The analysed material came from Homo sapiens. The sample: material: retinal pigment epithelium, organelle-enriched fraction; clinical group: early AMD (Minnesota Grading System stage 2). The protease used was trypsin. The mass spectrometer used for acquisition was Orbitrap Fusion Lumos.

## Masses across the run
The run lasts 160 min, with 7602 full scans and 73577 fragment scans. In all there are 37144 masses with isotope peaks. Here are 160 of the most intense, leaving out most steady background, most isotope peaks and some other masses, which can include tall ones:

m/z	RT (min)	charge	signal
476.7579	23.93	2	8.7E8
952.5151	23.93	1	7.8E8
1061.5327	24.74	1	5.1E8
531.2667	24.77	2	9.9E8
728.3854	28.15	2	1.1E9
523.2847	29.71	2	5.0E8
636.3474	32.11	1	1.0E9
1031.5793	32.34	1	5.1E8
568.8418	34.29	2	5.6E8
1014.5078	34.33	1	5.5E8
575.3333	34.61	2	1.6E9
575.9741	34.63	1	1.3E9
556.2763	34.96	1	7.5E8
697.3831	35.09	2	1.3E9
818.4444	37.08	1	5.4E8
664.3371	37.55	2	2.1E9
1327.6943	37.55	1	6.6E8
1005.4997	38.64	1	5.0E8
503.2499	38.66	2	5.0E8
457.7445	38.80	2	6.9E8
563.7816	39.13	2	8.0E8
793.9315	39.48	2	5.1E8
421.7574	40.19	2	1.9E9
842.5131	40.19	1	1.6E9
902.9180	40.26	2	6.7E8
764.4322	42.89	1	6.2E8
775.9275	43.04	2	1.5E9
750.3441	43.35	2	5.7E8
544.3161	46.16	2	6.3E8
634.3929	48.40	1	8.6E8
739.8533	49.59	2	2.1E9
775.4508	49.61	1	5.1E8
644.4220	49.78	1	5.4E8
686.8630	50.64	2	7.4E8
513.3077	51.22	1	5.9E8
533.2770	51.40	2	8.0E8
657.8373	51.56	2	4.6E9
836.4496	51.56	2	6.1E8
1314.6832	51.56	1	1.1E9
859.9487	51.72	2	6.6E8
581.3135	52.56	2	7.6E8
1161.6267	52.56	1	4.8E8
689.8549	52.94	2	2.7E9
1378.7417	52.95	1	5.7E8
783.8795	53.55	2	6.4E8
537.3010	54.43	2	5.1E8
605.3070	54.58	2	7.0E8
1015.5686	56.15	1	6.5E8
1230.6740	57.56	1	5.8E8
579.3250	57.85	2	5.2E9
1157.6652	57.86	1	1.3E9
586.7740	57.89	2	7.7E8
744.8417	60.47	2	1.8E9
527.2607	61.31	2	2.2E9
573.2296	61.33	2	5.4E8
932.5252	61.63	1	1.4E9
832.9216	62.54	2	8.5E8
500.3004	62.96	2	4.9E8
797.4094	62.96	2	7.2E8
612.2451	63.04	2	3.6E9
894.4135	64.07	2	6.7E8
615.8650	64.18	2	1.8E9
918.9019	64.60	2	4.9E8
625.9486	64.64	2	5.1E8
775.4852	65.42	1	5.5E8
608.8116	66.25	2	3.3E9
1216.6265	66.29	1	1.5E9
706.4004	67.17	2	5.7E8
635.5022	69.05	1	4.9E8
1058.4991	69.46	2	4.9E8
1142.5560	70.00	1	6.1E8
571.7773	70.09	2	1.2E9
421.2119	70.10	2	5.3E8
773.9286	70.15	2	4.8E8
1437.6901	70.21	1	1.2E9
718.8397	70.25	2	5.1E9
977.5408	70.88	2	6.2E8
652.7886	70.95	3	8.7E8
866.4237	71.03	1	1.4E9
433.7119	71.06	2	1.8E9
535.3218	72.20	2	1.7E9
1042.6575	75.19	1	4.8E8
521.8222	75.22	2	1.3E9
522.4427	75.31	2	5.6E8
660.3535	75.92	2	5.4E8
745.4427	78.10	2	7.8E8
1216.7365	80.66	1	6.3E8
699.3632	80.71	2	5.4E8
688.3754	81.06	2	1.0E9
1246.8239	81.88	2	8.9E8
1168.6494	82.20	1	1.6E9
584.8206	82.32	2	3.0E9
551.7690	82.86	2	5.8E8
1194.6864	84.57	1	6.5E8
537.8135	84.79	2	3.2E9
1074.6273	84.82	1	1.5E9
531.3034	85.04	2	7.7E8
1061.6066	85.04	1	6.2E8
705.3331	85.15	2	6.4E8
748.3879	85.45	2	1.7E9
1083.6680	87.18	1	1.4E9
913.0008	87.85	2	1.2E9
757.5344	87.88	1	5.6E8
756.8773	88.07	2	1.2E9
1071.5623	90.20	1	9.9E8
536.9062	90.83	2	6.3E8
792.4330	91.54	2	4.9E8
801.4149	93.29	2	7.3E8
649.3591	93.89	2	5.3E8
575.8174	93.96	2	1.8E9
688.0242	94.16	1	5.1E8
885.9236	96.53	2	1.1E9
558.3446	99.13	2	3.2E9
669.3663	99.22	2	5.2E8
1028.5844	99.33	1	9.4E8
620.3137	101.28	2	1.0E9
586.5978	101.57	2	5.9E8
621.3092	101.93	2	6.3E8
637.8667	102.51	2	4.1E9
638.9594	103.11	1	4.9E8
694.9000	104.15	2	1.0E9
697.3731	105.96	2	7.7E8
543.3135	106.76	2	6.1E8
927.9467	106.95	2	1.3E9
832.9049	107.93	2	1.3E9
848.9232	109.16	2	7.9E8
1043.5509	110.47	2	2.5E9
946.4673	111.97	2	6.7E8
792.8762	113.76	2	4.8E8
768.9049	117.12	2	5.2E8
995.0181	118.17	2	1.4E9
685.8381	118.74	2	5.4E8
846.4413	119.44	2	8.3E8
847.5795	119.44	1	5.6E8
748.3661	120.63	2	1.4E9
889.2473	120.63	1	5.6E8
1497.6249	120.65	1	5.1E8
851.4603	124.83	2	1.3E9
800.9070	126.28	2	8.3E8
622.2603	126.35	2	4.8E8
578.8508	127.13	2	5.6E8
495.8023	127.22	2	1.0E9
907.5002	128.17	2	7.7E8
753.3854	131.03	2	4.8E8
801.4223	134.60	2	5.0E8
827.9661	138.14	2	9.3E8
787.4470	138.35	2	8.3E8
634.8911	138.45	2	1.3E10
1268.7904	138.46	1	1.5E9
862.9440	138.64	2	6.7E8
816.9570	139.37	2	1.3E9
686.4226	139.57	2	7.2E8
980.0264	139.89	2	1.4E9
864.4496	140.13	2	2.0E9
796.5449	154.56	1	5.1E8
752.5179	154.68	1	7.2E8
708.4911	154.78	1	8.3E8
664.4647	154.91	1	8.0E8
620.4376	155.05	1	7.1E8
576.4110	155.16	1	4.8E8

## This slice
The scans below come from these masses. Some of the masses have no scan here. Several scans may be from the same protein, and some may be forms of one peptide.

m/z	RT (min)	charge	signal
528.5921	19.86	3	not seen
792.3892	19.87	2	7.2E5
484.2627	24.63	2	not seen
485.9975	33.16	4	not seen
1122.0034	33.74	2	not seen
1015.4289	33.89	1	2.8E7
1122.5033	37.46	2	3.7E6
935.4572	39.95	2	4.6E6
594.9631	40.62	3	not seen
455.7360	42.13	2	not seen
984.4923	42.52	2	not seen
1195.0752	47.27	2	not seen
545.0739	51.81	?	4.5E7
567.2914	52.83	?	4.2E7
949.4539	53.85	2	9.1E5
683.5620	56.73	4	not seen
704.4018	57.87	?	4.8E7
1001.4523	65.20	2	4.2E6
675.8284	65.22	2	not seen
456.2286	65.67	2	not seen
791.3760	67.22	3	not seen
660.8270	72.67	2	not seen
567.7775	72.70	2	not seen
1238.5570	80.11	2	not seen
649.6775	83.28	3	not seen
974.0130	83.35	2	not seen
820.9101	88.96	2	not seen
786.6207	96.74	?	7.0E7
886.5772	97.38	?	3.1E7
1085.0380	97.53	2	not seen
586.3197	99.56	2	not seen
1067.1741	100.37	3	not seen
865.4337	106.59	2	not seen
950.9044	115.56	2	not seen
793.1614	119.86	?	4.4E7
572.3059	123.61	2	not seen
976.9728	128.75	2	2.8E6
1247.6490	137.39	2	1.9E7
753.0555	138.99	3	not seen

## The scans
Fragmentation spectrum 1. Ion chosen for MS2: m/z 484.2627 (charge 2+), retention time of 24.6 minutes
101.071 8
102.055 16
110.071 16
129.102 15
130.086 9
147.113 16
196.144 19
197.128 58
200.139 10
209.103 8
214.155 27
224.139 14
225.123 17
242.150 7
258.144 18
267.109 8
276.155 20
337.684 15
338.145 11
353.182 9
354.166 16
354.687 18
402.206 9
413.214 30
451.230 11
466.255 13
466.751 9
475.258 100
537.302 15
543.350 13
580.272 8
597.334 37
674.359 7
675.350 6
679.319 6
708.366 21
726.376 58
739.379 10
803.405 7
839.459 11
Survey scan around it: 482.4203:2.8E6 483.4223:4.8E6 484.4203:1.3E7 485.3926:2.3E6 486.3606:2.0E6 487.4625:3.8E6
Marked peaks: 147.11 (y1+) | 276.16 (y2+) | 413.21 (y3+) | 597.33 (y5+) | 726.38 (y6+) | 839.46 (y7+) | 242.15 (b2+) | 129.10 (y1-H2O+) | 130.09 (y1-NH3+) | 258.14 (y2-H2O+) | 708.37 (y6-H2O+) | 354.69 (y6-H2O++) | 224.14 (b2-H2O+) | 225.12 (b2-NH3+) | 353.18 (b3-H2O+) | 354.17 (b3-NH3+) | 537.30 (b5-H2O+) | 674.36 (b6-H2O+) | 675.35 (b6-NH3+) | 337.68 (b6-H2O++) | 803.41 (b7-H2O+) | 402.21 (b7-H2O++) | 101.07 (a1+) | 214.16 (a2+) | 475.26 (parent-H2O++) | 209.10 (int AH) | 267.11 (int HE) | 338.15 (int AHE) | 451.23 (int EIAH) | 102.06 (immonium E) | 110.07 (immonium H)
Hits:
#1 QLEIAHEK [99%]
Source protein: Alpha-2-macroglobulin receptor-associated protein (LRPAP1, P30533)

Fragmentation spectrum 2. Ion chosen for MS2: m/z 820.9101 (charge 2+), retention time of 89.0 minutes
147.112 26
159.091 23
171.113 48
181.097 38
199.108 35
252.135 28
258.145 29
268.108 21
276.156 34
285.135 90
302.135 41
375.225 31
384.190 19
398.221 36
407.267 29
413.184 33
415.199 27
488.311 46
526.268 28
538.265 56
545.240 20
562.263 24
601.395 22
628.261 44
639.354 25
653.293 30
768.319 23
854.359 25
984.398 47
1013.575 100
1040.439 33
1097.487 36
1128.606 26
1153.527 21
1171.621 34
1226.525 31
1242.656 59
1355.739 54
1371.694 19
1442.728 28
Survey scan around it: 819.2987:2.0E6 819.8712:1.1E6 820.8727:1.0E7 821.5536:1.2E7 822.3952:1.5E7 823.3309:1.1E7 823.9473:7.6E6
Marked peaks: 147.11 (y1+) | 276.16 (y2+) | 375.23 (y3+) | 488.31 (y4+) | 601.40 (y5+) | 1013.58 (y8+) | 1128.61 (y9+) | 1371.69 (y11+) | 1442.73 (y12+) | 199.11 (b2+) | 384.19 (b4+) | 628.26 (b6+) | 854.36 (b8+) | 1040.44 (b9+) | 1153.53 (b10+) | 258.15 (y2-H2O+) | 181.10 (b2-H2O+) | 252.14 (b3-H2O+) | 171.11 (a2+) | 413.18 (int PEW) | 526.27 (int PEWI) | 639.35 (int PEWIL) | 159.09 (immonium W)
Hits:
#1 PTANEDPEWILVEK [99%]
Source protein: Reticulocalbin-2 (RCN2, Q14257)

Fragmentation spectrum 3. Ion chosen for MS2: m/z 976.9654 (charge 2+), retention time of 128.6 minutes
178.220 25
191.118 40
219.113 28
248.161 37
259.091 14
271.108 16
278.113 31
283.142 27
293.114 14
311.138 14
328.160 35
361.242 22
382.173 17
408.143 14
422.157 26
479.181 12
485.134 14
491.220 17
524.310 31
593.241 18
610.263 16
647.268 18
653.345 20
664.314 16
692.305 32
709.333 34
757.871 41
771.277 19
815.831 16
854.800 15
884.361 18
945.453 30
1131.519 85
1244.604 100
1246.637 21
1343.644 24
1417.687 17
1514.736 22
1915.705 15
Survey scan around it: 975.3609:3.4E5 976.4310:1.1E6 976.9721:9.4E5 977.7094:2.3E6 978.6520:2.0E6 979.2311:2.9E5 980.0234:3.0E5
Marked peaks: 248.16 (y2+) | 361.24 (y3+) | 524.31 (y4+) | 653.35 (y5+) | 945.45 (y7+) | 1131.52 (y9+) | 1244.60 (y10+) | 219.11 (b2+) | 382.17 (b3+) | 610.26 (b5+) | 709.33 (b6+) | 593.24 (b5-NH3+) | 692.31 (b6-NH3+) | 191.12 (a2+) | 259.09 (int EE) | 278.11 (int YN) | 283.14 (int FY-CO) | 293.11 (int EY) | 311.14 (int FY) | 328.16 (int NNV) | 422.16 (int EYE) | 479.18 (int GEYE)
Hits:
#1 AFYNNVLGEYEEYITK [99%]
Source protein: Ornithine aminotransferase, mitochondrial (OAT, P04181)

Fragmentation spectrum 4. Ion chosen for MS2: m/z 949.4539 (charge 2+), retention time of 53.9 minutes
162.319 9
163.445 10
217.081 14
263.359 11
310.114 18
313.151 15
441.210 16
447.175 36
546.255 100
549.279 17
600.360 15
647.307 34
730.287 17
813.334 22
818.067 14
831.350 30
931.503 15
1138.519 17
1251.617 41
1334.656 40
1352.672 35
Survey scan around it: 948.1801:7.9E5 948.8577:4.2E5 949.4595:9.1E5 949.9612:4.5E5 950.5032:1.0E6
Marked peaks: 546.26 (y6+) | 647.31 (y7+) | 310.11 (b3+) | 447.18 (b4+) | 730.29 (b7+) | 831.35 (b8+) | 1138.52 (b11+) | 1251.62 (b12+) | 1352.67 (b13+) | 217.08 (y2-NH3+) | 813.33 (b8-H2O+) | 1334.66 (b13-H2O+) | 313.15 (int PGSA) | 441.21 (int PGSAQ)
Hits:
#1 S(fo)GHHPGETPPLITPGSAQS [20%]
#2 (fo)-SGHHPGETPPLITPGSAQS [20%]
Same sequence; the site is what is uncertain.
Source protein: FXYD domain-containing ion transport regulator 3 (FXYD3, Q14802), if the peptide is right

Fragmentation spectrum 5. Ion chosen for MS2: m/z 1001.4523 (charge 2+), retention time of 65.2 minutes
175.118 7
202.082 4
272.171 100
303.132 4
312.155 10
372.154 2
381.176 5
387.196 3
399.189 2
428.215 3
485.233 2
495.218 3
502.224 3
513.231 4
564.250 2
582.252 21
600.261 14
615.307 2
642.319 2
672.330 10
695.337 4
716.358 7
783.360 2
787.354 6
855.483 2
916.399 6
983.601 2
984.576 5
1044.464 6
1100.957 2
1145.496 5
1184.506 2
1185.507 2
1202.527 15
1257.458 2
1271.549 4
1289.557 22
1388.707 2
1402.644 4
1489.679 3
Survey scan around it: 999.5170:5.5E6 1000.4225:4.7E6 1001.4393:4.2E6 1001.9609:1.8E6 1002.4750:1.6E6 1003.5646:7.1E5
Marked peaks: 175.12 (y1+) | 272.17 (y2+) | 387.20 (y3+) | 502.22 (y4+) | 615.31 (y5+) | 672.33 (y6+) | 787.35 (y7+) | 916.40 (y8+) | 1044.46 (y9+) | 1145.50 (y10+) | 1202.53 (y11+) | 1289.56 (y12+) | 1402.64 (y13+) | 1489.68 (y14+) | 312.16 (b3+) | 399.19 (b4+) | 513.23 (b5+) | 600.26 (b6+) | 564.25 (y10-H2O++) | 1184.51 (y11-H2O+) | 1185.51 (y11-NH3+) | 1271.55 (y12-H2O+) | 381.18 (b4-H2O+) | 495.22 (b5-H2O+) | 582.25 (b6-H2O+) | 695.34 (b7-H2O+) | 783.36 (b8-NH3+) | 485.23 (a5+) | 202.08 (int SN) | 303.13 (int TSN)
Hits:
#1 (pyro)-QVTSNSLSGTQEDGLDDPR [99%]
Source protein: Alpha-2-macroglobulin receptor-associated protein (LRPAP1, P30533)

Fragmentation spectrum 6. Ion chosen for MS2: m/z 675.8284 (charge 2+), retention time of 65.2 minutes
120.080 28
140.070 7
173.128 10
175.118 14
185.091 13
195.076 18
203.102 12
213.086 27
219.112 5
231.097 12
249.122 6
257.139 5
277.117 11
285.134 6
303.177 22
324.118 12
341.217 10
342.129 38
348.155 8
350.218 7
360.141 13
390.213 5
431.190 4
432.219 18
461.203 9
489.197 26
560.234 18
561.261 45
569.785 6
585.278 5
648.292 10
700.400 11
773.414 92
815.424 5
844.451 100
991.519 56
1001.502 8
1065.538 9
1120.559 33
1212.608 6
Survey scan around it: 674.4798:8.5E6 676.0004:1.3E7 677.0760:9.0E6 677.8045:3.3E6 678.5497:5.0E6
Marked peaks: 175.12 (y1+) | 303.18 (y2+) | 432.22 (y3+) | 561.26 (y4+) | 773.41 (y6+) | 844.45 (y7+) | 991.52 (y8+) | 1120.56 (y9+) | 231.10 (b2+) | 360.14 (b3+) | 213.09 (b2-H2O+) | 342.13 (b3-H2O+) | 489.20 (b4-H2O+) | 560.23 (b5-H2O+) | 203.10 (a2+) | 219.11 (int FA) | 249.12 (int EF-CO) | 277.12 (int EF) | 348.16 (int EFA) | 120.08 (immonium F)
Hits:
#1 ETEFAVLEEQR [99%]
Source protein: Interphotoreceptor matrix proteoglycan 1 (IMPG1, Q17R60)

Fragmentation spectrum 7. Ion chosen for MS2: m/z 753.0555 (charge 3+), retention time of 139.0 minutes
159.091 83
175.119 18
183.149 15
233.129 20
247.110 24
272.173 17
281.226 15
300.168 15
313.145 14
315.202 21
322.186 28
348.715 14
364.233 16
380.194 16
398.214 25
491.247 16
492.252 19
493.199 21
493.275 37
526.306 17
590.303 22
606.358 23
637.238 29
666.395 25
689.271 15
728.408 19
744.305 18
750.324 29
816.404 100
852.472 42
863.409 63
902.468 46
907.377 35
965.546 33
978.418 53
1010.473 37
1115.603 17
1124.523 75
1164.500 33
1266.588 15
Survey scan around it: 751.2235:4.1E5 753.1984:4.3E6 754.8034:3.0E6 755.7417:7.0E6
Marked peaks: 315.20 (y3+) | 666.40 (y6+) | 852.47 (y7+) | 965.55 (y8+) | 637.24 (b5+) | 750.32 (b6+) | 863.41 (b7+) | 1010.47 (b8+) | 1124.52 (b9+) | 364.23 (int HIL) | 159.09 (immonium W)
Hits:
#1 (pyro)-QLC(cam)DHILFNPAIWIHTPAK [99%]
Source protein: Neurobeachin (NBEA, Q8NFP9)

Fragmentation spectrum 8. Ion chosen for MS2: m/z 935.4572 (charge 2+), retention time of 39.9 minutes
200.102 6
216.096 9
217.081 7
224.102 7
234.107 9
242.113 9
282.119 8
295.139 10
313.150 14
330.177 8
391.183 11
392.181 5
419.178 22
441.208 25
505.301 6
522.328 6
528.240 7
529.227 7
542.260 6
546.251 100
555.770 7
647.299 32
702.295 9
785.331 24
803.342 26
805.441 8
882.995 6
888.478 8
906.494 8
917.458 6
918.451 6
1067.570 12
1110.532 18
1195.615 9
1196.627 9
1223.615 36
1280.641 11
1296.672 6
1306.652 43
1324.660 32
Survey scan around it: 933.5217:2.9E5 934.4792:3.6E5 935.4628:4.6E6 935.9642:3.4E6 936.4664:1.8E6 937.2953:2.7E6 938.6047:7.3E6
Marked peaks: 234.11 (y2+) | 392.18 (y4+) | 546.25 (y6+) | 647.30 (y7+) | 1067.57 (y11+) | 282.12 (b3+) | 419.18 (b4+) | 702.30 (b7+) | 803.34 (b8+) | 1110.53 (b11+) | 555.77 (b11++) | 1223.62 (b12+) | 1324.66 (b13+) | 216.10 (y2-H2O+) | 217.08 (y2-NH3+) | 528.24 (y6-H2O+) | 529.23 (y6-NH3+) | 1280.64 (y13-NH3+) | 785.33 (b8-H2O+) | 1306.65 (b13-H2O+) | 391.18 (a4+) | 1195.62 (a12+) | 1296.67 (a13+) | 200.10 (int AQ) | 224.10 (int PGS-H2O) | 242.11 (int PGS) | 313.15 (int PGSA) | 441.21 (int PGSAQ) | 522.33 (int PPLIT) | 1196.63 (a12+ iso1)
Hits:
#1 SGHHPGETPPLITPGSAQS [99%]
Source protein: FXYD domain-containing ion transport regulator 3 (FXYD3, Q14802)

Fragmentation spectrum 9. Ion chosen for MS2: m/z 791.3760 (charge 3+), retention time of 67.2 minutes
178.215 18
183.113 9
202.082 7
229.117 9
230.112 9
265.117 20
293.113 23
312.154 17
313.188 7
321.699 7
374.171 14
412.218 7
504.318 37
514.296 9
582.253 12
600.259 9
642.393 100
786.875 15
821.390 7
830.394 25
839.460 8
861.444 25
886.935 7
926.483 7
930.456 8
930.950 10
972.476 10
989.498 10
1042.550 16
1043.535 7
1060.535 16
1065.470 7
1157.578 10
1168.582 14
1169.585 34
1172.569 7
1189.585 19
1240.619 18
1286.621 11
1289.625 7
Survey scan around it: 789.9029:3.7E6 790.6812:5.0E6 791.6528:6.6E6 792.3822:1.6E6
Against scan 5, this peptide measures about 370.22 Da heavier. The peaks in common include scan 5's b3+ and b6+. Shifted by that mass: scan 5's y2+ to 642.39 (y5+ here), y6+ to 1042.55 (y9+ here), y7+ to 1157.58 (y10+ here), y8+ to 1286.62 (y11+ here).
Marked peaks: 642.39 (y5+) | 321.70 (y5++) | 1042.55 (y9+) | 1157.58 (y10+) | 1286.62 (y11+) | 786.88 (y14++) | 830.39 (y15++) | 886.94 (y16++) | 930.46 (y17++) | 312.15 (b3+) | 600.26 (b6+) | 313.19 (y5-NH3++) | 821.39 (y15-H2O++) | 582.25 (b6-H2O+) | 183.11 (a2+) | 202.08 (int SN) | 229.12 (int LD) | 230.11 (int TQ) | 930.95 (y17++ iso1)
Hits:
#1 (pyro)-QVTSNSLSGTQEDGLDDPRLEK [90%]
Source protein: Alpha-2-macroglobulin receptor-associated protein (LRPAP1, P30533)

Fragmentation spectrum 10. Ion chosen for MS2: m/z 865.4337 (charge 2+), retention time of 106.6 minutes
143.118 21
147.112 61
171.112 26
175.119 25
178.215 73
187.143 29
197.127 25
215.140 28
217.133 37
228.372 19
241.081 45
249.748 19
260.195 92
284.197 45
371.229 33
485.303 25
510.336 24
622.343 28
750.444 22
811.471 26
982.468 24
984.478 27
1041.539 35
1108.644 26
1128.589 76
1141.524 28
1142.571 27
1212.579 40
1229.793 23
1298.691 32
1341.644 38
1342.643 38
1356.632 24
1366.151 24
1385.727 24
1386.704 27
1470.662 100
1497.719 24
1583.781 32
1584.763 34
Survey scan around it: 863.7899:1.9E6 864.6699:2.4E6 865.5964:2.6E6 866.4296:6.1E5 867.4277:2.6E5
Marked peaks: none made
Hits: not identified

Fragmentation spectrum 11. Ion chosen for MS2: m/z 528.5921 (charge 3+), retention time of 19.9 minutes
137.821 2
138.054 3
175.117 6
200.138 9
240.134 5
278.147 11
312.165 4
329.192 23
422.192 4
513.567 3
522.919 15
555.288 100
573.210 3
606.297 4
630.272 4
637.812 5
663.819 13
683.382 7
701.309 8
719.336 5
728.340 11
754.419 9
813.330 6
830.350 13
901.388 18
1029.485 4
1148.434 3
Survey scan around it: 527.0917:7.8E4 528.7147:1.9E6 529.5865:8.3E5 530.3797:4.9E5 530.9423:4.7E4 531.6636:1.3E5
Marked peaks: 175.12 (y1+) | 329.19 (y3+) | 555.29 (y5+) | 278.15 (y5++) | 683.38 (y6+) | 754.42 (y7+) | 606.30 (y12++) | 663.82 (y13++) | 728.34 (y14++) | 630.27 (b6+) | 701.31 (b7+) | 830.35 (b8+) | 901.39 (b9+) | 1029.49 (b10+) | 312.17 (y3-NH3+) | 719.34 (y14-H2O++) | 240.13 (b2-H2O+) | 813.33 (b8-NH3+) | 522.92 (parent-NH3+++) | 200.14 (int AK)
Hits:
#1 KEDEGAAEAKPEPGR [99%]
Source protein: Serine/threonine-protein kinase WNK2 (WNK2, Q9Y3S1)

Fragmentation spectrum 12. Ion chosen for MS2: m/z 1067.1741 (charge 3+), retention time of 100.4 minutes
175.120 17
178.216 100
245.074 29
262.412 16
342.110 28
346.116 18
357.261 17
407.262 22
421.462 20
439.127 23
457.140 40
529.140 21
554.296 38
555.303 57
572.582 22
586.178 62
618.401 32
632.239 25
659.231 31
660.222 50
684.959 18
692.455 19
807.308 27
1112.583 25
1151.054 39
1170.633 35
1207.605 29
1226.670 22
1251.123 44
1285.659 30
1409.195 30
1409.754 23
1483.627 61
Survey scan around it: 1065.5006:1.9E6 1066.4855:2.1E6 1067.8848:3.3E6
Marked peaks: 175.12 (y1+) | 1170.63 (y10+) | 1285.66 (y11+) | 1151.05 (y20++) | 1207.61 (y21++) | 1251.12 (y22++) | 342.11 (b3+) | 457.14 (b4+) | 586.18 (b5+) | 439.13 (b4-H2O+) | 346.12 (int NC(cam)A)
Hits:
#1 C(pyrocam)PTDELSLTNC(cam)AVVNEKDFQSGQHVIVR [40%]
Source protein: Vesicle-fusing ATPase (NSF, P46459), if the peptide is right

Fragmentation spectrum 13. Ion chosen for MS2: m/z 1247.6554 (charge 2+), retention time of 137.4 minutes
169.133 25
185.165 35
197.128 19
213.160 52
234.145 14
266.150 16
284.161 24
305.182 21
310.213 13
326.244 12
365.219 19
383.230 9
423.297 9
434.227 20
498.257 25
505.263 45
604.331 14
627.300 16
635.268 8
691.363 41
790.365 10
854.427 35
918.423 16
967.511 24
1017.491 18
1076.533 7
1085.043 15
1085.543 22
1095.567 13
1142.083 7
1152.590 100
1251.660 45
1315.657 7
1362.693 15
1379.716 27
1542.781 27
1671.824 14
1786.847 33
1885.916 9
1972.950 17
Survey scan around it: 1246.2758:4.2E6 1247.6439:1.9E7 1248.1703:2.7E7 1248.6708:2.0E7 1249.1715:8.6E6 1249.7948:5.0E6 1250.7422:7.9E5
Marked peaks: 234.15 (y2+) | 305.18 (y3+) | 434.23 (y4+) | 505.26 (y5+) | 604.33 (y6+) | 691.36 (y7+) | 854.43 (y8+) | 967.51 (y9+) | 1095.57 (y10+) | 1152.59 (y11+) | 1251.66 (y12+) | 1379.72 (y13+) | 1542.78 (y14+) | 1671.82 (y15+) | 1786.85 (y16+) | 1885.92 (y17+) | 1972.95 (y18+) | 1085.04 (y20++) | 213.16 (b2+) | 326.24 (b3+) | 423.30 (b4+) | 1362.69 (y13-NH3+) | 1076.53 (y20-NH3++) | 185.17 (a2+) | 169.13 (int PV-CO) | 197.13 (int PV) | 266.15 (int PVS-H2O) | 284.16 (int PVS) | 310.21 (int LPV) | 383.23 (int PVSV) | 498.26 (int PVSVD) | 627.30 (int PVSVDE) | 1085.54 (y20++ iso1)
Hits:
#1 VILPVSVDEYQVGQLYSVAEASK [99%]
Source protein: Phosphatidylinositol transfer protein alpha isoform (PITPNA, Q00169)

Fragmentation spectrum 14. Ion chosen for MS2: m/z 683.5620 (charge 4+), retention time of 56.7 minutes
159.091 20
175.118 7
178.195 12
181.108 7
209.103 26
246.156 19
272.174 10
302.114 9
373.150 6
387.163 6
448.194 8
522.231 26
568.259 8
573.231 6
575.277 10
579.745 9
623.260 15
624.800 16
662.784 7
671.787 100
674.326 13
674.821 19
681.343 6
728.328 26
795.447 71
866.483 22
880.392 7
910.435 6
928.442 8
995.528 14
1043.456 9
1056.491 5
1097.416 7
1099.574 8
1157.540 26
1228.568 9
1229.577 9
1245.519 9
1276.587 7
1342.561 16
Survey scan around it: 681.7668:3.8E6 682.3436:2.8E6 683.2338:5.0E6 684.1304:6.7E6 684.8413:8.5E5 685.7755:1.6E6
Marked peaks: 175.12 (y1+) | 246.16 (y2+) | 575.28 (y5+) | 880.39 (y8+) | 1043.46 (y9+) | 522.23 (y9++) | 579.75 (y10++) | 1245.52 (y11+) | 623.26 (y11++) | 1342.56 (y12+) | 671.79 (y12++) | 448.19 (y12+++) | 728.33 (y13++) | 1276.59 (b10+) | 662.78 (y12-H2O++) | 181.11 (int HA-CO) | 209.10 (int HA) | 302.11 (int DW) | 159.09 (immonium W)
Hits:
#1 MDKEETKDWILPSDYD(-h2o)HAEAEAR [40%]
Source protein: Calumenin (CALU, O43852), if the peptide is right

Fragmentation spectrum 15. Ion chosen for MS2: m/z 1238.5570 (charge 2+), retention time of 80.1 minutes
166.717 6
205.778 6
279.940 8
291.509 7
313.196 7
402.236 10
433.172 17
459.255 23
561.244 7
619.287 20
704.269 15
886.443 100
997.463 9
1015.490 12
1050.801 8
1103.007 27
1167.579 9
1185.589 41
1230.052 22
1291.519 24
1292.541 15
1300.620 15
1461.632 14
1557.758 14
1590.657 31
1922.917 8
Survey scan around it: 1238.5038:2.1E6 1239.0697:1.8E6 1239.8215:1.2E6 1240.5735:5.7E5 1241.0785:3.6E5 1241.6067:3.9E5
Marked peaks: 402.24 (y4+) | 459.26 (y5+) | 619.29 (y6+) | 886.44 (y9+) | 1015.49 (y10+) | 1185.59 (y12+) | 1300.62 (y13+) | 1557.76 (y16+) | 1103.01 (y22++) | 704.27 (b6+) | 1291.52 (b12+) | 1461.63 (b14+) | 1590.66 (b15+) | 1167.58 (y12-H2O+) | 1230.05 (parent-NH3++) | 433.17 (int PGYD)
Hits:
#1 C(pyrocam)KPGYDSQGSLDGLEPGLC(cam)GPGTK [40%]
Source protein: Interphotoreceptor matrix proteoglycan 1 (IMPG1, Q17R60), if the peptide is right

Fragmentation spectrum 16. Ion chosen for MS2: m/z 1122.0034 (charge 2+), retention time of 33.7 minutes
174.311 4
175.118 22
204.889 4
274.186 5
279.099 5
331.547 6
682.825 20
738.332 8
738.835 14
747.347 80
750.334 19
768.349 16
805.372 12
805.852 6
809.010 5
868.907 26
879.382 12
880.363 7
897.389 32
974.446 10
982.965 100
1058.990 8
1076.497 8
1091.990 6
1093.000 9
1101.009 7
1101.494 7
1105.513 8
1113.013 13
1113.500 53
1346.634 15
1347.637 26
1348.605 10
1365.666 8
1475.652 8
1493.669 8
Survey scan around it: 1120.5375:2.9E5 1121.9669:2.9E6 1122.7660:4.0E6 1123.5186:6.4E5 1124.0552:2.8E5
Marked peaks: 175.12 (y1+) | 274.19 (y2+) | 768.35 (y6+) | 897.39 (y7+) | 682.83 (y11++) | 1493.67 (y12+) | 747.35 (y12++) | 868.91 (y14++) | 982.97 (y16++) | 279.10 (b2+) | 750.33 (b6+) | 879.38 (b7+) | 1346.63 (b11+) | 1475.65 (b12+) | 738.33 (b12++) | 880.36 (y7-NH3+) | 1347.64 (y11-NH3+) | 738.84 (y12-NH3++) | 974.45 (y16-NH3++) | 1113.01 (parent-H2O++) | 1113.50 (parent-NH3++)
Hits:
#1 YDVEKDEPVRDENGYC(cam)VR [90%]
Source protein: Long-chain fatty acid transport protein 2 (SLC27A2, O14975)

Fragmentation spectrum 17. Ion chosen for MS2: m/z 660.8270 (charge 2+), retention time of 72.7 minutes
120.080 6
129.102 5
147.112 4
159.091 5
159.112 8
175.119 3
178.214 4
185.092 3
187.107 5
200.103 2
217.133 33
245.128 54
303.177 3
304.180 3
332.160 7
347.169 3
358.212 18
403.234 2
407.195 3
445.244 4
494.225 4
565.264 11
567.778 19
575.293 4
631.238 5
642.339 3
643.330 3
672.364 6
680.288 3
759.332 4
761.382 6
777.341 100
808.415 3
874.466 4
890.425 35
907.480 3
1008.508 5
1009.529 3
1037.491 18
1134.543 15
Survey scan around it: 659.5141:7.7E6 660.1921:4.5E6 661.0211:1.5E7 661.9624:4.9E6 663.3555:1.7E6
Marked peaks: 147.11 (y1+) | 407.20 (y3+) | 494.23 (y4+) | 565.26 (y5+) | 680.29 (y6+) | 777.34 (y7+) | 890.43 (y8+) | 1037.49 (y9+) | 1134.54 (y10+) | 567.78 (y10++) | 187.11 (b2+) | 129.10 (y1-H2O+) | 759.33 (y7-H2O+) | 159.11 (a2+) | 185.09 (int SP) | 217.13 (int PF-CO) | 245.13 (int PF) | 332.16 (int SPF) | 358.21 (int PFL) | 445.24 (int SPFL) | 631.24 (int PDASME) | 120.08 (immonium F)
Hits:
#1 VSPFLPDASMEK [99%]
Source protein: Interphotoreceptor matrix proteoglycan 2 (IMPG2, Q9BZV3)

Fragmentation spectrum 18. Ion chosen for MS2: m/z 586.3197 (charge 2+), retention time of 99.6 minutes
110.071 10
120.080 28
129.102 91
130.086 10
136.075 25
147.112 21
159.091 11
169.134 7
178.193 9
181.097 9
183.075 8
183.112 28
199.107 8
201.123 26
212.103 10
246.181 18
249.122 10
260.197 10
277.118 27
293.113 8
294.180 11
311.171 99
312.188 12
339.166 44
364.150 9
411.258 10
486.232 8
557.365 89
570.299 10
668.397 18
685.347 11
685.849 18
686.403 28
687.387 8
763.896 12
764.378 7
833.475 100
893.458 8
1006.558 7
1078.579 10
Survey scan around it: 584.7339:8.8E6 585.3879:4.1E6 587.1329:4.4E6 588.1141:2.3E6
Marked peaks: 147.11 (y1+) | 246.18 (y2+) | 557.37 (y5+) | 686.40 (y6+) | 833.48 (y7+) | 183.08 (b2+) | 339.17 (b4+) | 486.23 (b5+) | 129.10 (y1-H2O+) | 130.09 (y1-NH3+) | 668.40 (y6-H2O+) | 212.10 (a3+) | 311.17 (a4+) | 181.10 (int PT-H2O) | 199.11 (int PT) | 249.12 (int FE-CO) | 277.12 (int FE) | 411.26 (int PTIV) | 120.08 (immonium F)
Hits:
#1 (pyro)-QAGVFEPTIVK [99%]
Source protein: T-complex protein 1 subunit alpha (TCP1, P17987)

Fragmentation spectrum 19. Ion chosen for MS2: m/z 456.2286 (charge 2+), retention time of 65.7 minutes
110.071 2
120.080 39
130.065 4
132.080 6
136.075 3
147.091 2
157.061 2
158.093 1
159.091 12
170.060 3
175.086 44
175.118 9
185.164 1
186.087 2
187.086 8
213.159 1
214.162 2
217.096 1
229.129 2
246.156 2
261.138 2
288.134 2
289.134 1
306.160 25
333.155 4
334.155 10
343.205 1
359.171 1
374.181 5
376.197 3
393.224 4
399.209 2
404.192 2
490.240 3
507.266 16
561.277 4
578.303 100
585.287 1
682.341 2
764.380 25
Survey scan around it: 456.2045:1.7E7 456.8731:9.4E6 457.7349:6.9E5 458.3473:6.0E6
Marked peaks: 175.12 (y1+) | 246.16 (y2+) | 393.22 (y3+) | 507.27 (y4+) | 578.30 (y5+) | 764.38 (y6+) | 334.16 (b2+) | 158.09 (y1-NH3+) | 229.13 (y2-NH3+) | 376.20 (y3-NH3+) | 490.24 (y4-NH3+) | 561.28 (y5-NH3+) | 374.18 (y6-NH3++) | 306.16 (a2+) | 186.09 (int AN) | 333.16 (int ANF) | 404.19 (int ANFA) | 120.08 (immonium F) | 159.09 (immonium W)
Hits:
#1 FWANFAR [99%]
Source protein: Liver carboxylesterase 1 (CES1, P23141)

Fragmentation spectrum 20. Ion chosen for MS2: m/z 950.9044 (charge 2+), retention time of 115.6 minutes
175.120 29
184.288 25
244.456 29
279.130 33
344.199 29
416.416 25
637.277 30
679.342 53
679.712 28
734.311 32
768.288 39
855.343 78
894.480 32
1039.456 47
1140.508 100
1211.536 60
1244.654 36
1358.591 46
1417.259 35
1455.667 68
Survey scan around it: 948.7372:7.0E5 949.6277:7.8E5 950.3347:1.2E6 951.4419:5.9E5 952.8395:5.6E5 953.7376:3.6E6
Marked peaks: 175.12 (y1+) | 768.29 (y6+) | 855.34 (y7+) | 1039.46 (y9+) | 1140.51 (y10+) | 1211.54 (y11+) | 1358.59 (y12+) | 1455.67 (y13+)
Hits:
#1 AGSDDPFATALSMSEMDR [90%]
Source protein: Trafficking protein particle complex subunit 12 (TRAPPC12, Q8WVT3)

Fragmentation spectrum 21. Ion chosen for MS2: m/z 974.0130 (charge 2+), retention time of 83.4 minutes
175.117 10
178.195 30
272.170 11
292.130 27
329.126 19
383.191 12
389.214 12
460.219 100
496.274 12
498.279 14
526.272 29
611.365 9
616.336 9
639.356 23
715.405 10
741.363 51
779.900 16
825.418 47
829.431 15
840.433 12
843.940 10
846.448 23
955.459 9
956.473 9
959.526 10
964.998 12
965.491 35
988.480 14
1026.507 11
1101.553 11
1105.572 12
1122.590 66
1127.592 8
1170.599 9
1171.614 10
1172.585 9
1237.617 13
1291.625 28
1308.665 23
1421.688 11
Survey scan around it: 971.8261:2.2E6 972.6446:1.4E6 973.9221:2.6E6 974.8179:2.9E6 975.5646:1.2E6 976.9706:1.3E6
Marked peaks: 175.12 (y1+) | 272.17 (y2+) | 846.45 (y7+) | 959.53 (y8+) | 1122.59 (y9+) | 1237.62 (y10+) | 1308.67 (y11+) | 779.90 (y13++) | 843.94 (y14++) | 389.21 (b3+) | 526.27 (b4+) | 639.36 (b5+) | 825.42 (b7+) | 988.48 (b8+) | 1101.55 (b9+) | 829.43 (y7-NH3+) | 1105.57 (y9-NH3+) | 1291.63 (y11-NH3+) | 498.28 (a4+) | 611.37 (a5+) | 965.00 (parent-H2O++) | 965.49 (parent-NH3++)
Hits:
#1 LFQHIADYLPSYARPR [99%]
Source protein: Long-chain fatty acid transport protein 2 (SLC27A2, O14975)

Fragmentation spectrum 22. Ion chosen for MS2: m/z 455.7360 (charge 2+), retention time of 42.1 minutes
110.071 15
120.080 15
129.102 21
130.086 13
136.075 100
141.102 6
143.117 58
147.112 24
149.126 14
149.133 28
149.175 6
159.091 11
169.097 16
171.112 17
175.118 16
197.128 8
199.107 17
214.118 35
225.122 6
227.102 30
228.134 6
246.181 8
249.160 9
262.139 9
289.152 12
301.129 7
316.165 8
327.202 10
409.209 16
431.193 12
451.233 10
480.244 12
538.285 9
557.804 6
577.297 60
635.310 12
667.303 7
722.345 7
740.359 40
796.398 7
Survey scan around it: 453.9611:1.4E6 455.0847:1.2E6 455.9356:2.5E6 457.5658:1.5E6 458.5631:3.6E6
Marked peaks: 147.11 (y1+) | 262.14 (y2+) | 409.21 (y3+) | 480.24 (y4+) | 577.30 (y5+) | 289.15 (y5++) | 740.36 (y6+) | 171.11 (b2+) | 129.10 (y1-H2O+) | 130.09 (y1-NH3+) | 722.35 (y6-H2O+) | 316.17 (b3-H2O+) | 143.12 (a2+) | 141.10 (int PA-CO) | 169.10 (int PA) | 431.19 (int PAFD) | 120.08 (immonium F) | 136.08 (immonium Y)
Hits:
#1 AVYPAFDK [99%]
Source protein: Mineralization regulator ANKH (ANKH, Q9HCJ1)

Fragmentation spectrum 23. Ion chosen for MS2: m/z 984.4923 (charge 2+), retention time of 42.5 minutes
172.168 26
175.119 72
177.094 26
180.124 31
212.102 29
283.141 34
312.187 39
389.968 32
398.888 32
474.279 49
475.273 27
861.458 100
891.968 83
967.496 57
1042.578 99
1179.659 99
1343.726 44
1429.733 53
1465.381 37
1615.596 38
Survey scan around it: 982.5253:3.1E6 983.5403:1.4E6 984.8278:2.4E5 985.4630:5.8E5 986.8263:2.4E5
Marked peaks: 175.12 (y1+) | 1042.58 (y9+) | 1179.66 (y10+) | 1429.73 (y12+) | 891.97 (y16++) | 283.14 (b3+) | 212.10 (int NP)
Hits:
#1 ANPNAASYHGNLAVLYHR [90%]
Source protein: Protein O-mannosyl-transferase TMTC4 (TMTC4, Q5T4D3)

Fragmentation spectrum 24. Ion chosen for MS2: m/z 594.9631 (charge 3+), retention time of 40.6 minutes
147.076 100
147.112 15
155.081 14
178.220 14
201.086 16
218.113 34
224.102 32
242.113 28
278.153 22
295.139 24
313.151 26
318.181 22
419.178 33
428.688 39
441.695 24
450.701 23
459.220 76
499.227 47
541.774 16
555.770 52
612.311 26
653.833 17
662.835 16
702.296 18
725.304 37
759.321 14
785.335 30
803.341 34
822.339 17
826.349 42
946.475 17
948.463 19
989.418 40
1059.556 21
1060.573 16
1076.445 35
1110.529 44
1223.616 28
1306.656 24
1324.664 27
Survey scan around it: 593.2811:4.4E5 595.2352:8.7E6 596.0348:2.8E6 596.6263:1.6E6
Against scan 8, the neutral mass is about 87.03 Da lighter. Shared peaks include scan 8's b4+, b7+, b8+, b11+, b11++, b12+ and b13+. Moved by the same mass: scan 8's y2+ to 147.08 (y1+ here), y6+ to 459.22 (y5+ here).
Marked peaks: 147.08 (y1+) | 218.11 (y2+) | 459.22 (y5+) | 419.18 (b4+) | 702.30 (b7+) | 803.34 (b8+) | 450.70 (b9++) | 499.23 (b10++) | 1110.53 (b11+) | 555.77 (b11++) | 1223.62 (b12+) | 612.31 (b12++) | 1324.66 (b13+) | 662.84 (b13++) | 201.09 (y2-NH3+) | 785.34 (b8-H2O+) | 441.70 (b9-H2O++) | 1306.66 (b13-H2O+) | 653.83 (b13-H2O++) | 155.08 (int PG) | 224.10 (int PGS-H2O) | 242.11 (int PGS) | 313.15 (int PGSA)
Hits:
#1 SGHHPGETPPLITPGSAQ [99%]
Source protein: FXYD domain-containing ion transport regulator 3 (FXYD3, Q14802)

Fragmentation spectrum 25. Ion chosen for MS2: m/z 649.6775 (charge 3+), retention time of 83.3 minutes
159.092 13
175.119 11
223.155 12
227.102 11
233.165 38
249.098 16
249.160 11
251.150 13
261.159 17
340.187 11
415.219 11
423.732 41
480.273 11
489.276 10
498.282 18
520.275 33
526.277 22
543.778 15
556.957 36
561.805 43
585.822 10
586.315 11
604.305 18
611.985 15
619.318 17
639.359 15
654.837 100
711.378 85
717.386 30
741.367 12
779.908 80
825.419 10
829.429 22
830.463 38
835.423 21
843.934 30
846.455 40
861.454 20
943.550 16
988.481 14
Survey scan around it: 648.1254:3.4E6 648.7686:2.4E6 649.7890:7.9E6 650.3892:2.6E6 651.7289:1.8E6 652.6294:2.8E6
The same neutral mass as scan 21, at another charge and at about the same time. Shared peaks include that scan's b4+, b5+, b7+, b8+, y1+, y7+, y13++ and y14++.
Marked peaks: 175.12 (y1+) | 846.46 (y7+) | 423.73 (y7++) | 480.27 (y8++) | 561.81 (y9++) | 619.32 (y10++) | 654.84 (y11++) | 711.38 (y12++) | 779.91 (y13++) | 520.28 (y13+++) | 843.93 (y14++) | 611.99 (y15+++) | 261.16 (b2+) | 526.28 (b4+) | 639.36 (b5+) | 825.42 (b7+) | 988.48 (b8+) | 829.43 (y7-NH3+) | 415.22 (y7-NH3++) | 835.42 (y14-NH3++) | 233.17 (a2+) | 498.28 (a4+) | 223.16 (int HI-CO) | 251.15 (int HI)
Hits:
#1 LFQHIADYLPSYARPR [99%]
Source protein: Long-chain fatty acid transport protein 2 (SLC27A2, O14975)

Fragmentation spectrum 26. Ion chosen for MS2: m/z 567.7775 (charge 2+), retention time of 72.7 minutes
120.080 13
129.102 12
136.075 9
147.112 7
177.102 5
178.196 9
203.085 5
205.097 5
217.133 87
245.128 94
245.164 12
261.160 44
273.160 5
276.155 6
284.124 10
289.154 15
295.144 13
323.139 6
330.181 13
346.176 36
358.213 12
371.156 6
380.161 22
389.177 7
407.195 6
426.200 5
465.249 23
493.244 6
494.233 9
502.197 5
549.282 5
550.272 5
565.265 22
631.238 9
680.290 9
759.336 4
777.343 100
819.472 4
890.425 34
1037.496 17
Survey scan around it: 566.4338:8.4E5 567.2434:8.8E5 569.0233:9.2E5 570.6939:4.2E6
Relative to scan 17, the neutral mass is about 186.10 Da lighter. Shared peaks include scan 17's y1+, y3+, y4+, y5+, y6+, y7+, y8+ and y9+.
Marked peaks: 147.11 (y1+) | 276.16 (y2+) | 407.20 (y3+) | 494.23 (y4+) | 565.27 (y5+) | 680.29 (y6+) | 777.34 (y7+) | 389.18 (y7++) | 890.43 (y8+) | 1037.50 (y9+) | 245.13 (b2+) | 358.21 (b3+) | 129.10 (y1-H2O+) | 759.34 (y7-H2O+) | 217.13 (a2+) | 261.16 (int FL) | 284.12 (int PDA) | 371.16 (int PDAS) | 502.20 (int PDASM) | 631.24 (int PDASME) | 120.08 (immonium F)
Hits:
#1 PFLPDASMEK [99%]
Source protein: Interphotoreceptor matrix proteoglycan 2 (IMPG2, Q9BZV3)

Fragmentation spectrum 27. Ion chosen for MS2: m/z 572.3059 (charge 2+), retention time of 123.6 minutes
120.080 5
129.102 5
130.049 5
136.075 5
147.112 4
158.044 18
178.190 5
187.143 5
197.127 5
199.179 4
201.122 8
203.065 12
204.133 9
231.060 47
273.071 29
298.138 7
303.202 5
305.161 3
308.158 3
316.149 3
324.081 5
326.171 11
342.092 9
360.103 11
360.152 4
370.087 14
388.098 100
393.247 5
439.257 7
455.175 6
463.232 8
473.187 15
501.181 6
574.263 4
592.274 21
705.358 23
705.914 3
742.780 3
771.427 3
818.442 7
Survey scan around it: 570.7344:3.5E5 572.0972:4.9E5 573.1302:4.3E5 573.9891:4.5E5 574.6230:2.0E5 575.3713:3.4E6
Marked peaks: 147.11 (y1+) | 204.13 (y2+) | 303.20 (y3+) | 463.23 (y4+) | 592.27 (y5+) | 705.36 (y6+) | 818.44 (y7+) | 326.17 (b3+) | 439.26 (b4+) | 129.10 (y1-H2O+) | 574.26 (y5-H2O+) | 308.16 (b3-H2O+) | 197.13 (a2+)
Hits:
#1 (pyro)-QITLLEC(cam)VGK [99%]
Source protein: Activin receptor type-1 (ACVR1, Q04771)

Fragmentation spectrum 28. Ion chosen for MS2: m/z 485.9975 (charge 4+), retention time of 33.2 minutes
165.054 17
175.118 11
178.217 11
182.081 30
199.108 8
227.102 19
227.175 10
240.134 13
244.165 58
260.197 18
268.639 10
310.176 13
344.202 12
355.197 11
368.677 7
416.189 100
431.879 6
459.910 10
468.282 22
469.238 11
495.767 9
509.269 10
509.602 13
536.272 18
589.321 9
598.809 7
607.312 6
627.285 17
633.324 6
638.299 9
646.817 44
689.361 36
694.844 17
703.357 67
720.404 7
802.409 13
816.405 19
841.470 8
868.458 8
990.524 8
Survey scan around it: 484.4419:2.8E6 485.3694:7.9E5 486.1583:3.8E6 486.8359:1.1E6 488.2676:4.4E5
Marked peaks: 182.08 (y1+) | 310.18 (y2+) | 536.27 (y4+) | 268.64 (y4++) | 589.32 (y10++) | 509.27 (y13+++) | 416.19 (b4+) | 627.29 (b6+) | 646.82 (b12++) | 703.36 (b13++) | 469.24 (b13+++) | 816.41 (b15++) | 638.30 (b12-NH3++) | 694.84 (b13-NH3++) | 199.11 (int PE-CO) | 227.10 (int PE) | 355.20 (int PEK) | 468.28 (int LPEK) | 509.60 (y13+++ iso1)
Hits:
#1 SGRDPNHFRPAGLPEKY [90%]
Source protein: Serum amyloid A-2 protein (SAA2, P0DJI9)

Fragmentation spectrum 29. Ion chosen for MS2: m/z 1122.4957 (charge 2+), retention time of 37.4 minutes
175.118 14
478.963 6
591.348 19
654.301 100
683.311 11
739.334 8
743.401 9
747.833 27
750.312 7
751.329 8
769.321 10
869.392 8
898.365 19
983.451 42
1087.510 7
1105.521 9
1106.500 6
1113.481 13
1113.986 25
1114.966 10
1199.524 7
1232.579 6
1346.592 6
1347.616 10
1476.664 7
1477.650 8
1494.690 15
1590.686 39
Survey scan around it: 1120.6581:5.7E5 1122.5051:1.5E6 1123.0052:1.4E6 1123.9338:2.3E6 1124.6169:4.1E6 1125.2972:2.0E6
Relative to scan 16, this peptide measures about 0.98 Da heavier. Recurring here: that scan's y1+. Shifted by that mass, divided by the ion's charge: that scan's y6+ to 769.32, y7+ to 898.37, y11++ to 683.31, y12++ to 747.83, y14++ to 869.39.
Marked peaks: 175.12 (y1+) | 654.30 (y5+) | 769.32 (y6+) | 898.37 (y7+) | 683.31 (y11++) | 747.83 (y12++) | 869.39 (y14++) | 983.45 (y16++) | 1590.69 (b13+) | 1347.62 (y11-H2O+) | 1476.66 (y12-H2O+) | 1477.65 (y12-NH3+) | 1113.48 (parent-H2O++) | 1113.99 (parent-NH3++)
Hits:
#1 YDVEKDEPVRDEN(deam)GYC(cam)VR [90%]
Source protein: Long-chain fatty acid transport protein 2 (SLC27A2, O14975)

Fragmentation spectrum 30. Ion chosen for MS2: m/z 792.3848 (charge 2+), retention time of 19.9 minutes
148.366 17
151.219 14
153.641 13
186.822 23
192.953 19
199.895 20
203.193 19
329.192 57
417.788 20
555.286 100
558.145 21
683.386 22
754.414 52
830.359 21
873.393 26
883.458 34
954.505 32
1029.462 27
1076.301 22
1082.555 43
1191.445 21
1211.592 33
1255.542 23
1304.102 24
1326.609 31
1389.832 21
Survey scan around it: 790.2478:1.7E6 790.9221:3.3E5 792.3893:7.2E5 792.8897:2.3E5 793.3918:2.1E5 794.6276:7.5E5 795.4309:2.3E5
Same neutral mass as scan 11, at another charge and at about the same time. Shared peaks include scan 11's b8+, y3+, y5+, y6+ and y7+.
Marked peaks: 329.19 (y3+) | 555.29 (y5+) | 683.39 (y6+) | 754.41 (y7+) | 883.46 (y8+) | 954.51 (y9+) | 1082.56 (y11+) | 1211.59 (y12+) | 1326.61 (y13+) | 830.36 (b8+)
Hits:
#1 KEDEGAAEAKPEPGR [99%]
Source protein: Serine/threonine-protein kinase WNK2 (WNK2, Q9Y3S1)

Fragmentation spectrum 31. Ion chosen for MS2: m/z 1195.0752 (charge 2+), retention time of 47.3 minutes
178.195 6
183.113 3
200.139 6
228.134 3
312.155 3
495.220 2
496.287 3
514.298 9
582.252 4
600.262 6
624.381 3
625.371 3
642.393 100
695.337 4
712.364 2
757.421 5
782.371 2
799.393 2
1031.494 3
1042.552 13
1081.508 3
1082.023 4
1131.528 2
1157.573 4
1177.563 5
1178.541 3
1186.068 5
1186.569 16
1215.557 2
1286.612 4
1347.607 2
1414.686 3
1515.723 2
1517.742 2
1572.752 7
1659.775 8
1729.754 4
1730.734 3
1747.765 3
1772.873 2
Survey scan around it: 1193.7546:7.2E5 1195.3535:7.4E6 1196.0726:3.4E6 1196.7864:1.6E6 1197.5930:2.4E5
Against scan 9, the neutral mass is about 17.03 Da heavier. The peaks in common include that scan's y5+, y9+, y10+ and y11+.
Marked peaks: 642.39 (y5+) | 757.42 (y6+) | 1042.55 (y9+) | 1157.57 (y10+) | 1286.61 (y11+) | 1414.69 (y12+) | 1515.72 (y13+) | 1572.75 (y14+) | 1659.78 (y15+) | 1772.87 (y16+) | 1081.51 (y20++) | 228.13 (b2+) | 1347.61 (b13+) | 1747.77 (b17+) | 624.38 (y5-H2O+) | 625.37 (y5-NH3+) | 312.16 (b3-NH3+) | 600.26 (b6-NH3+) | 712.36 (b7-H2O+) | 799.39 (b8-H2O+) | 1215.56 (b12-NH3+) | 1729.75 (b17-H2O+) | 1730.73 (b17-NH3+) | 200.14 (a2+) | 1186.07 (parent-H2O++) | 1186.57 (parent-NH3++) | 496.29 (int PRLE)
Hits:
#1 QVTSNSLSGTQEDGLDDPRLEK [99%]
Source protein: Alpha-2-macroglobulin receptor-associated protein (LRPAP1, P30533)

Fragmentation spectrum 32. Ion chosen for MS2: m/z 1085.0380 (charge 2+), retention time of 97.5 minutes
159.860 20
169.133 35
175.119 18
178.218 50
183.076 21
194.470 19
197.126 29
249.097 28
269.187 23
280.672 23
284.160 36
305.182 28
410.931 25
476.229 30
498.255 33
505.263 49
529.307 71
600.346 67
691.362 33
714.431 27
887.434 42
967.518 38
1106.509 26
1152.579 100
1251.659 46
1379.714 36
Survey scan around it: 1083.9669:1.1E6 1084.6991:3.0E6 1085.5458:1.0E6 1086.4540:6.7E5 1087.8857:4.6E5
Against scan 13, this peptide measures about 325.23 Da lighter. Recurring here: that scan's y3+, y5+, y7+, y9+, y11+, y12+ and y13+.
Marked peaks: 305.18 (y3+) | 505.26 (y5+) | 691.36 (y7+) | 967.52 (y9+) | 1152.58 (y11+) | 1251.66 (y12+) | 1379.71 (y13+) | 197.13 (b2+) | 284.16 (b3+) | 498.26 (b5+) | 169.13 (a2+)
Hits:
#1 PVSVDEYQVGQLYSVAEASK [99%]
Source protein: Phosphatidylinositol transfer protein alpha isoform (PITPNA, Q00169)

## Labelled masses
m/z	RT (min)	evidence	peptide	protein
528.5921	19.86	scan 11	KEDEGAAEAKPEPGR	WNK2
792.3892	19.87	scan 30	KEDEGAAEAKPEPGR	WNK2
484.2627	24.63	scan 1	QLEIAHEK	LRPAP1
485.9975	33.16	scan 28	SGRDPNHFRPAGLPEKY	SAA2
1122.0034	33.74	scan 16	YDVEKDEPVRDENGYC(cam)VR	SLC27A2
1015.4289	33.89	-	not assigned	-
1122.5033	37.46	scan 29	YDVEKDEPVRDEN(deam)GYC(cam)VR	SLC27A2
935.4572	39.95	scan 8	SGHHPGETPPLITPGSAQS	FXYD3
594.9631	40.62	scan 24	SGHHPGETPPLITPGSAQ	FXYD3
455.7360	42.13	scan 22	AVYPAFDK	ANKH
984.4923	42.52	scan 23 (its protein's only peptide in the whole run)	ANPNAASYHGNLAVLYHR	TMTC4 (rests on one peptide)
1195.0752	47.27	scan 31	QVTSNSLSGTQEDGLDDPRLEK	LRPAP1
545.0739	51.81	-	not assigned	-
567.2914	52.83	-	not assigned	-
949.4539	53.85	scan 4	S(fo)GHHPGETPPLITPGSAQS (only a guess)	FXYD3, if the peptide is right
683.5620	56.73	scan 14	MDKEETKDWILPSDYD(-h2o)HAEAEAR (only a guess)	CALU, if the peptide is right
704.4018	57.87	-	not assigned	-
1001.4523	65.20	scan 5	(pyro)-QVTSNSLSGTQEDGLDDPR	LRPAP1
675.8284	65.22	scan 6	ETEFAVLEEQR	IMPG1
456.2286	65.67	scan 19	FWANFAR	CES1
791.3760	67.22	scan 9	(pyro)-QVTSNSLSGTQEDGLDDPRLEK	LRPAP1
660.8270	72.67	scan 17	VSPFLPDASMEK	IMPG2
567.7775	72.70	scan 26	PFLPDASMEK	IMPG2
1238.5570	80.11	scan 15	C(pyrocam)KPGYDSQGSLDGLEPGLC(cam)GPGTK (only a guess)	IMPG1, if the peptide is right
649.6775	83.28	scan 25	LFQHIADYLPSYARPR	SLC27A2
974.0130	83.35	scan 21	LFQHIADYLPSYARPR	SLC27A2
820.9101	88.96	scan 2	PTANEDPEWILVEK	RCN2
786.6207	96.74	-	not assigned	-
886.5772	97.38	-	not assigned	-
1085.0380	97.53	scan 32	PVSVDEYQVGQLYSVAEASK	PITPNA
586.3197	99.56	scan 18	(pyro)-QAGVFEPTIVK	TCP1
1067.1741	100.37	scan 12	C(pyrocam)PTDELSLTNC(cam)AVVNEKDFQSGQHVIVR (only a guess)	NSF, if the peptide is right
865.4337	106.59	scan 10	not assigned	-
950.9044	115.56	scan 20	AGSDDPFATALSMSEMDR	TRAPPC12
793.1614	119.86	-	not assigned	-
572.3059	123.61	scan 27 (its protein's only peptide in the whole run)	(pyro)-QITLLEC(cam)VGK	ACVR1 (rests on one peptide)
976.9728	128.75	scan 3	AFYNNVLGEYEEYITK	OAT
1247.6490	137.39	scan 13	VILPVSVDEYQVGQLYSVAEASK	PITPNA
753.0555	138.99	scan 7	(pyro)-QLC(cam)DHILFNPAIWIHTPAK	NBEA

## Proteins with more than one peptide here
- Scans 1, 5, 9 and 31: 3 peptides of Alpha-2-macroglobulin receptor-associated protein (LRPAP1, P30533). These scans cover residues 132-153 and 297-304 of its 357 residues.
- Scans 8 and 24: 2 peptides of FXYD domain-containing ion transport regulator 3 (FXYD3, Q14802). These scans cover residues 69-87 of its 87 residues. Scan 4 may belong here too.
- Scans 13 and 32: 2 peptides of Phosphatidylinositol transfer protein alpha isoform (PITPNA, Q00169). These scans cover residues 9-31 of its 270 residues.
- Scans 16, 21, 25 and 29: 2 peptides of Long-chain fatty acid transport protein 2 (SLC27A2, O14975). These scans cover residues 399-416 and 542-557 of its 620 residues.
- Scans 17 and 26: 2 peptides of Interphotoreceptor matrix proteoglycan 2 (IMPG2, Q9BZV3). These scans cover residues 582-593 of its 1241 residues.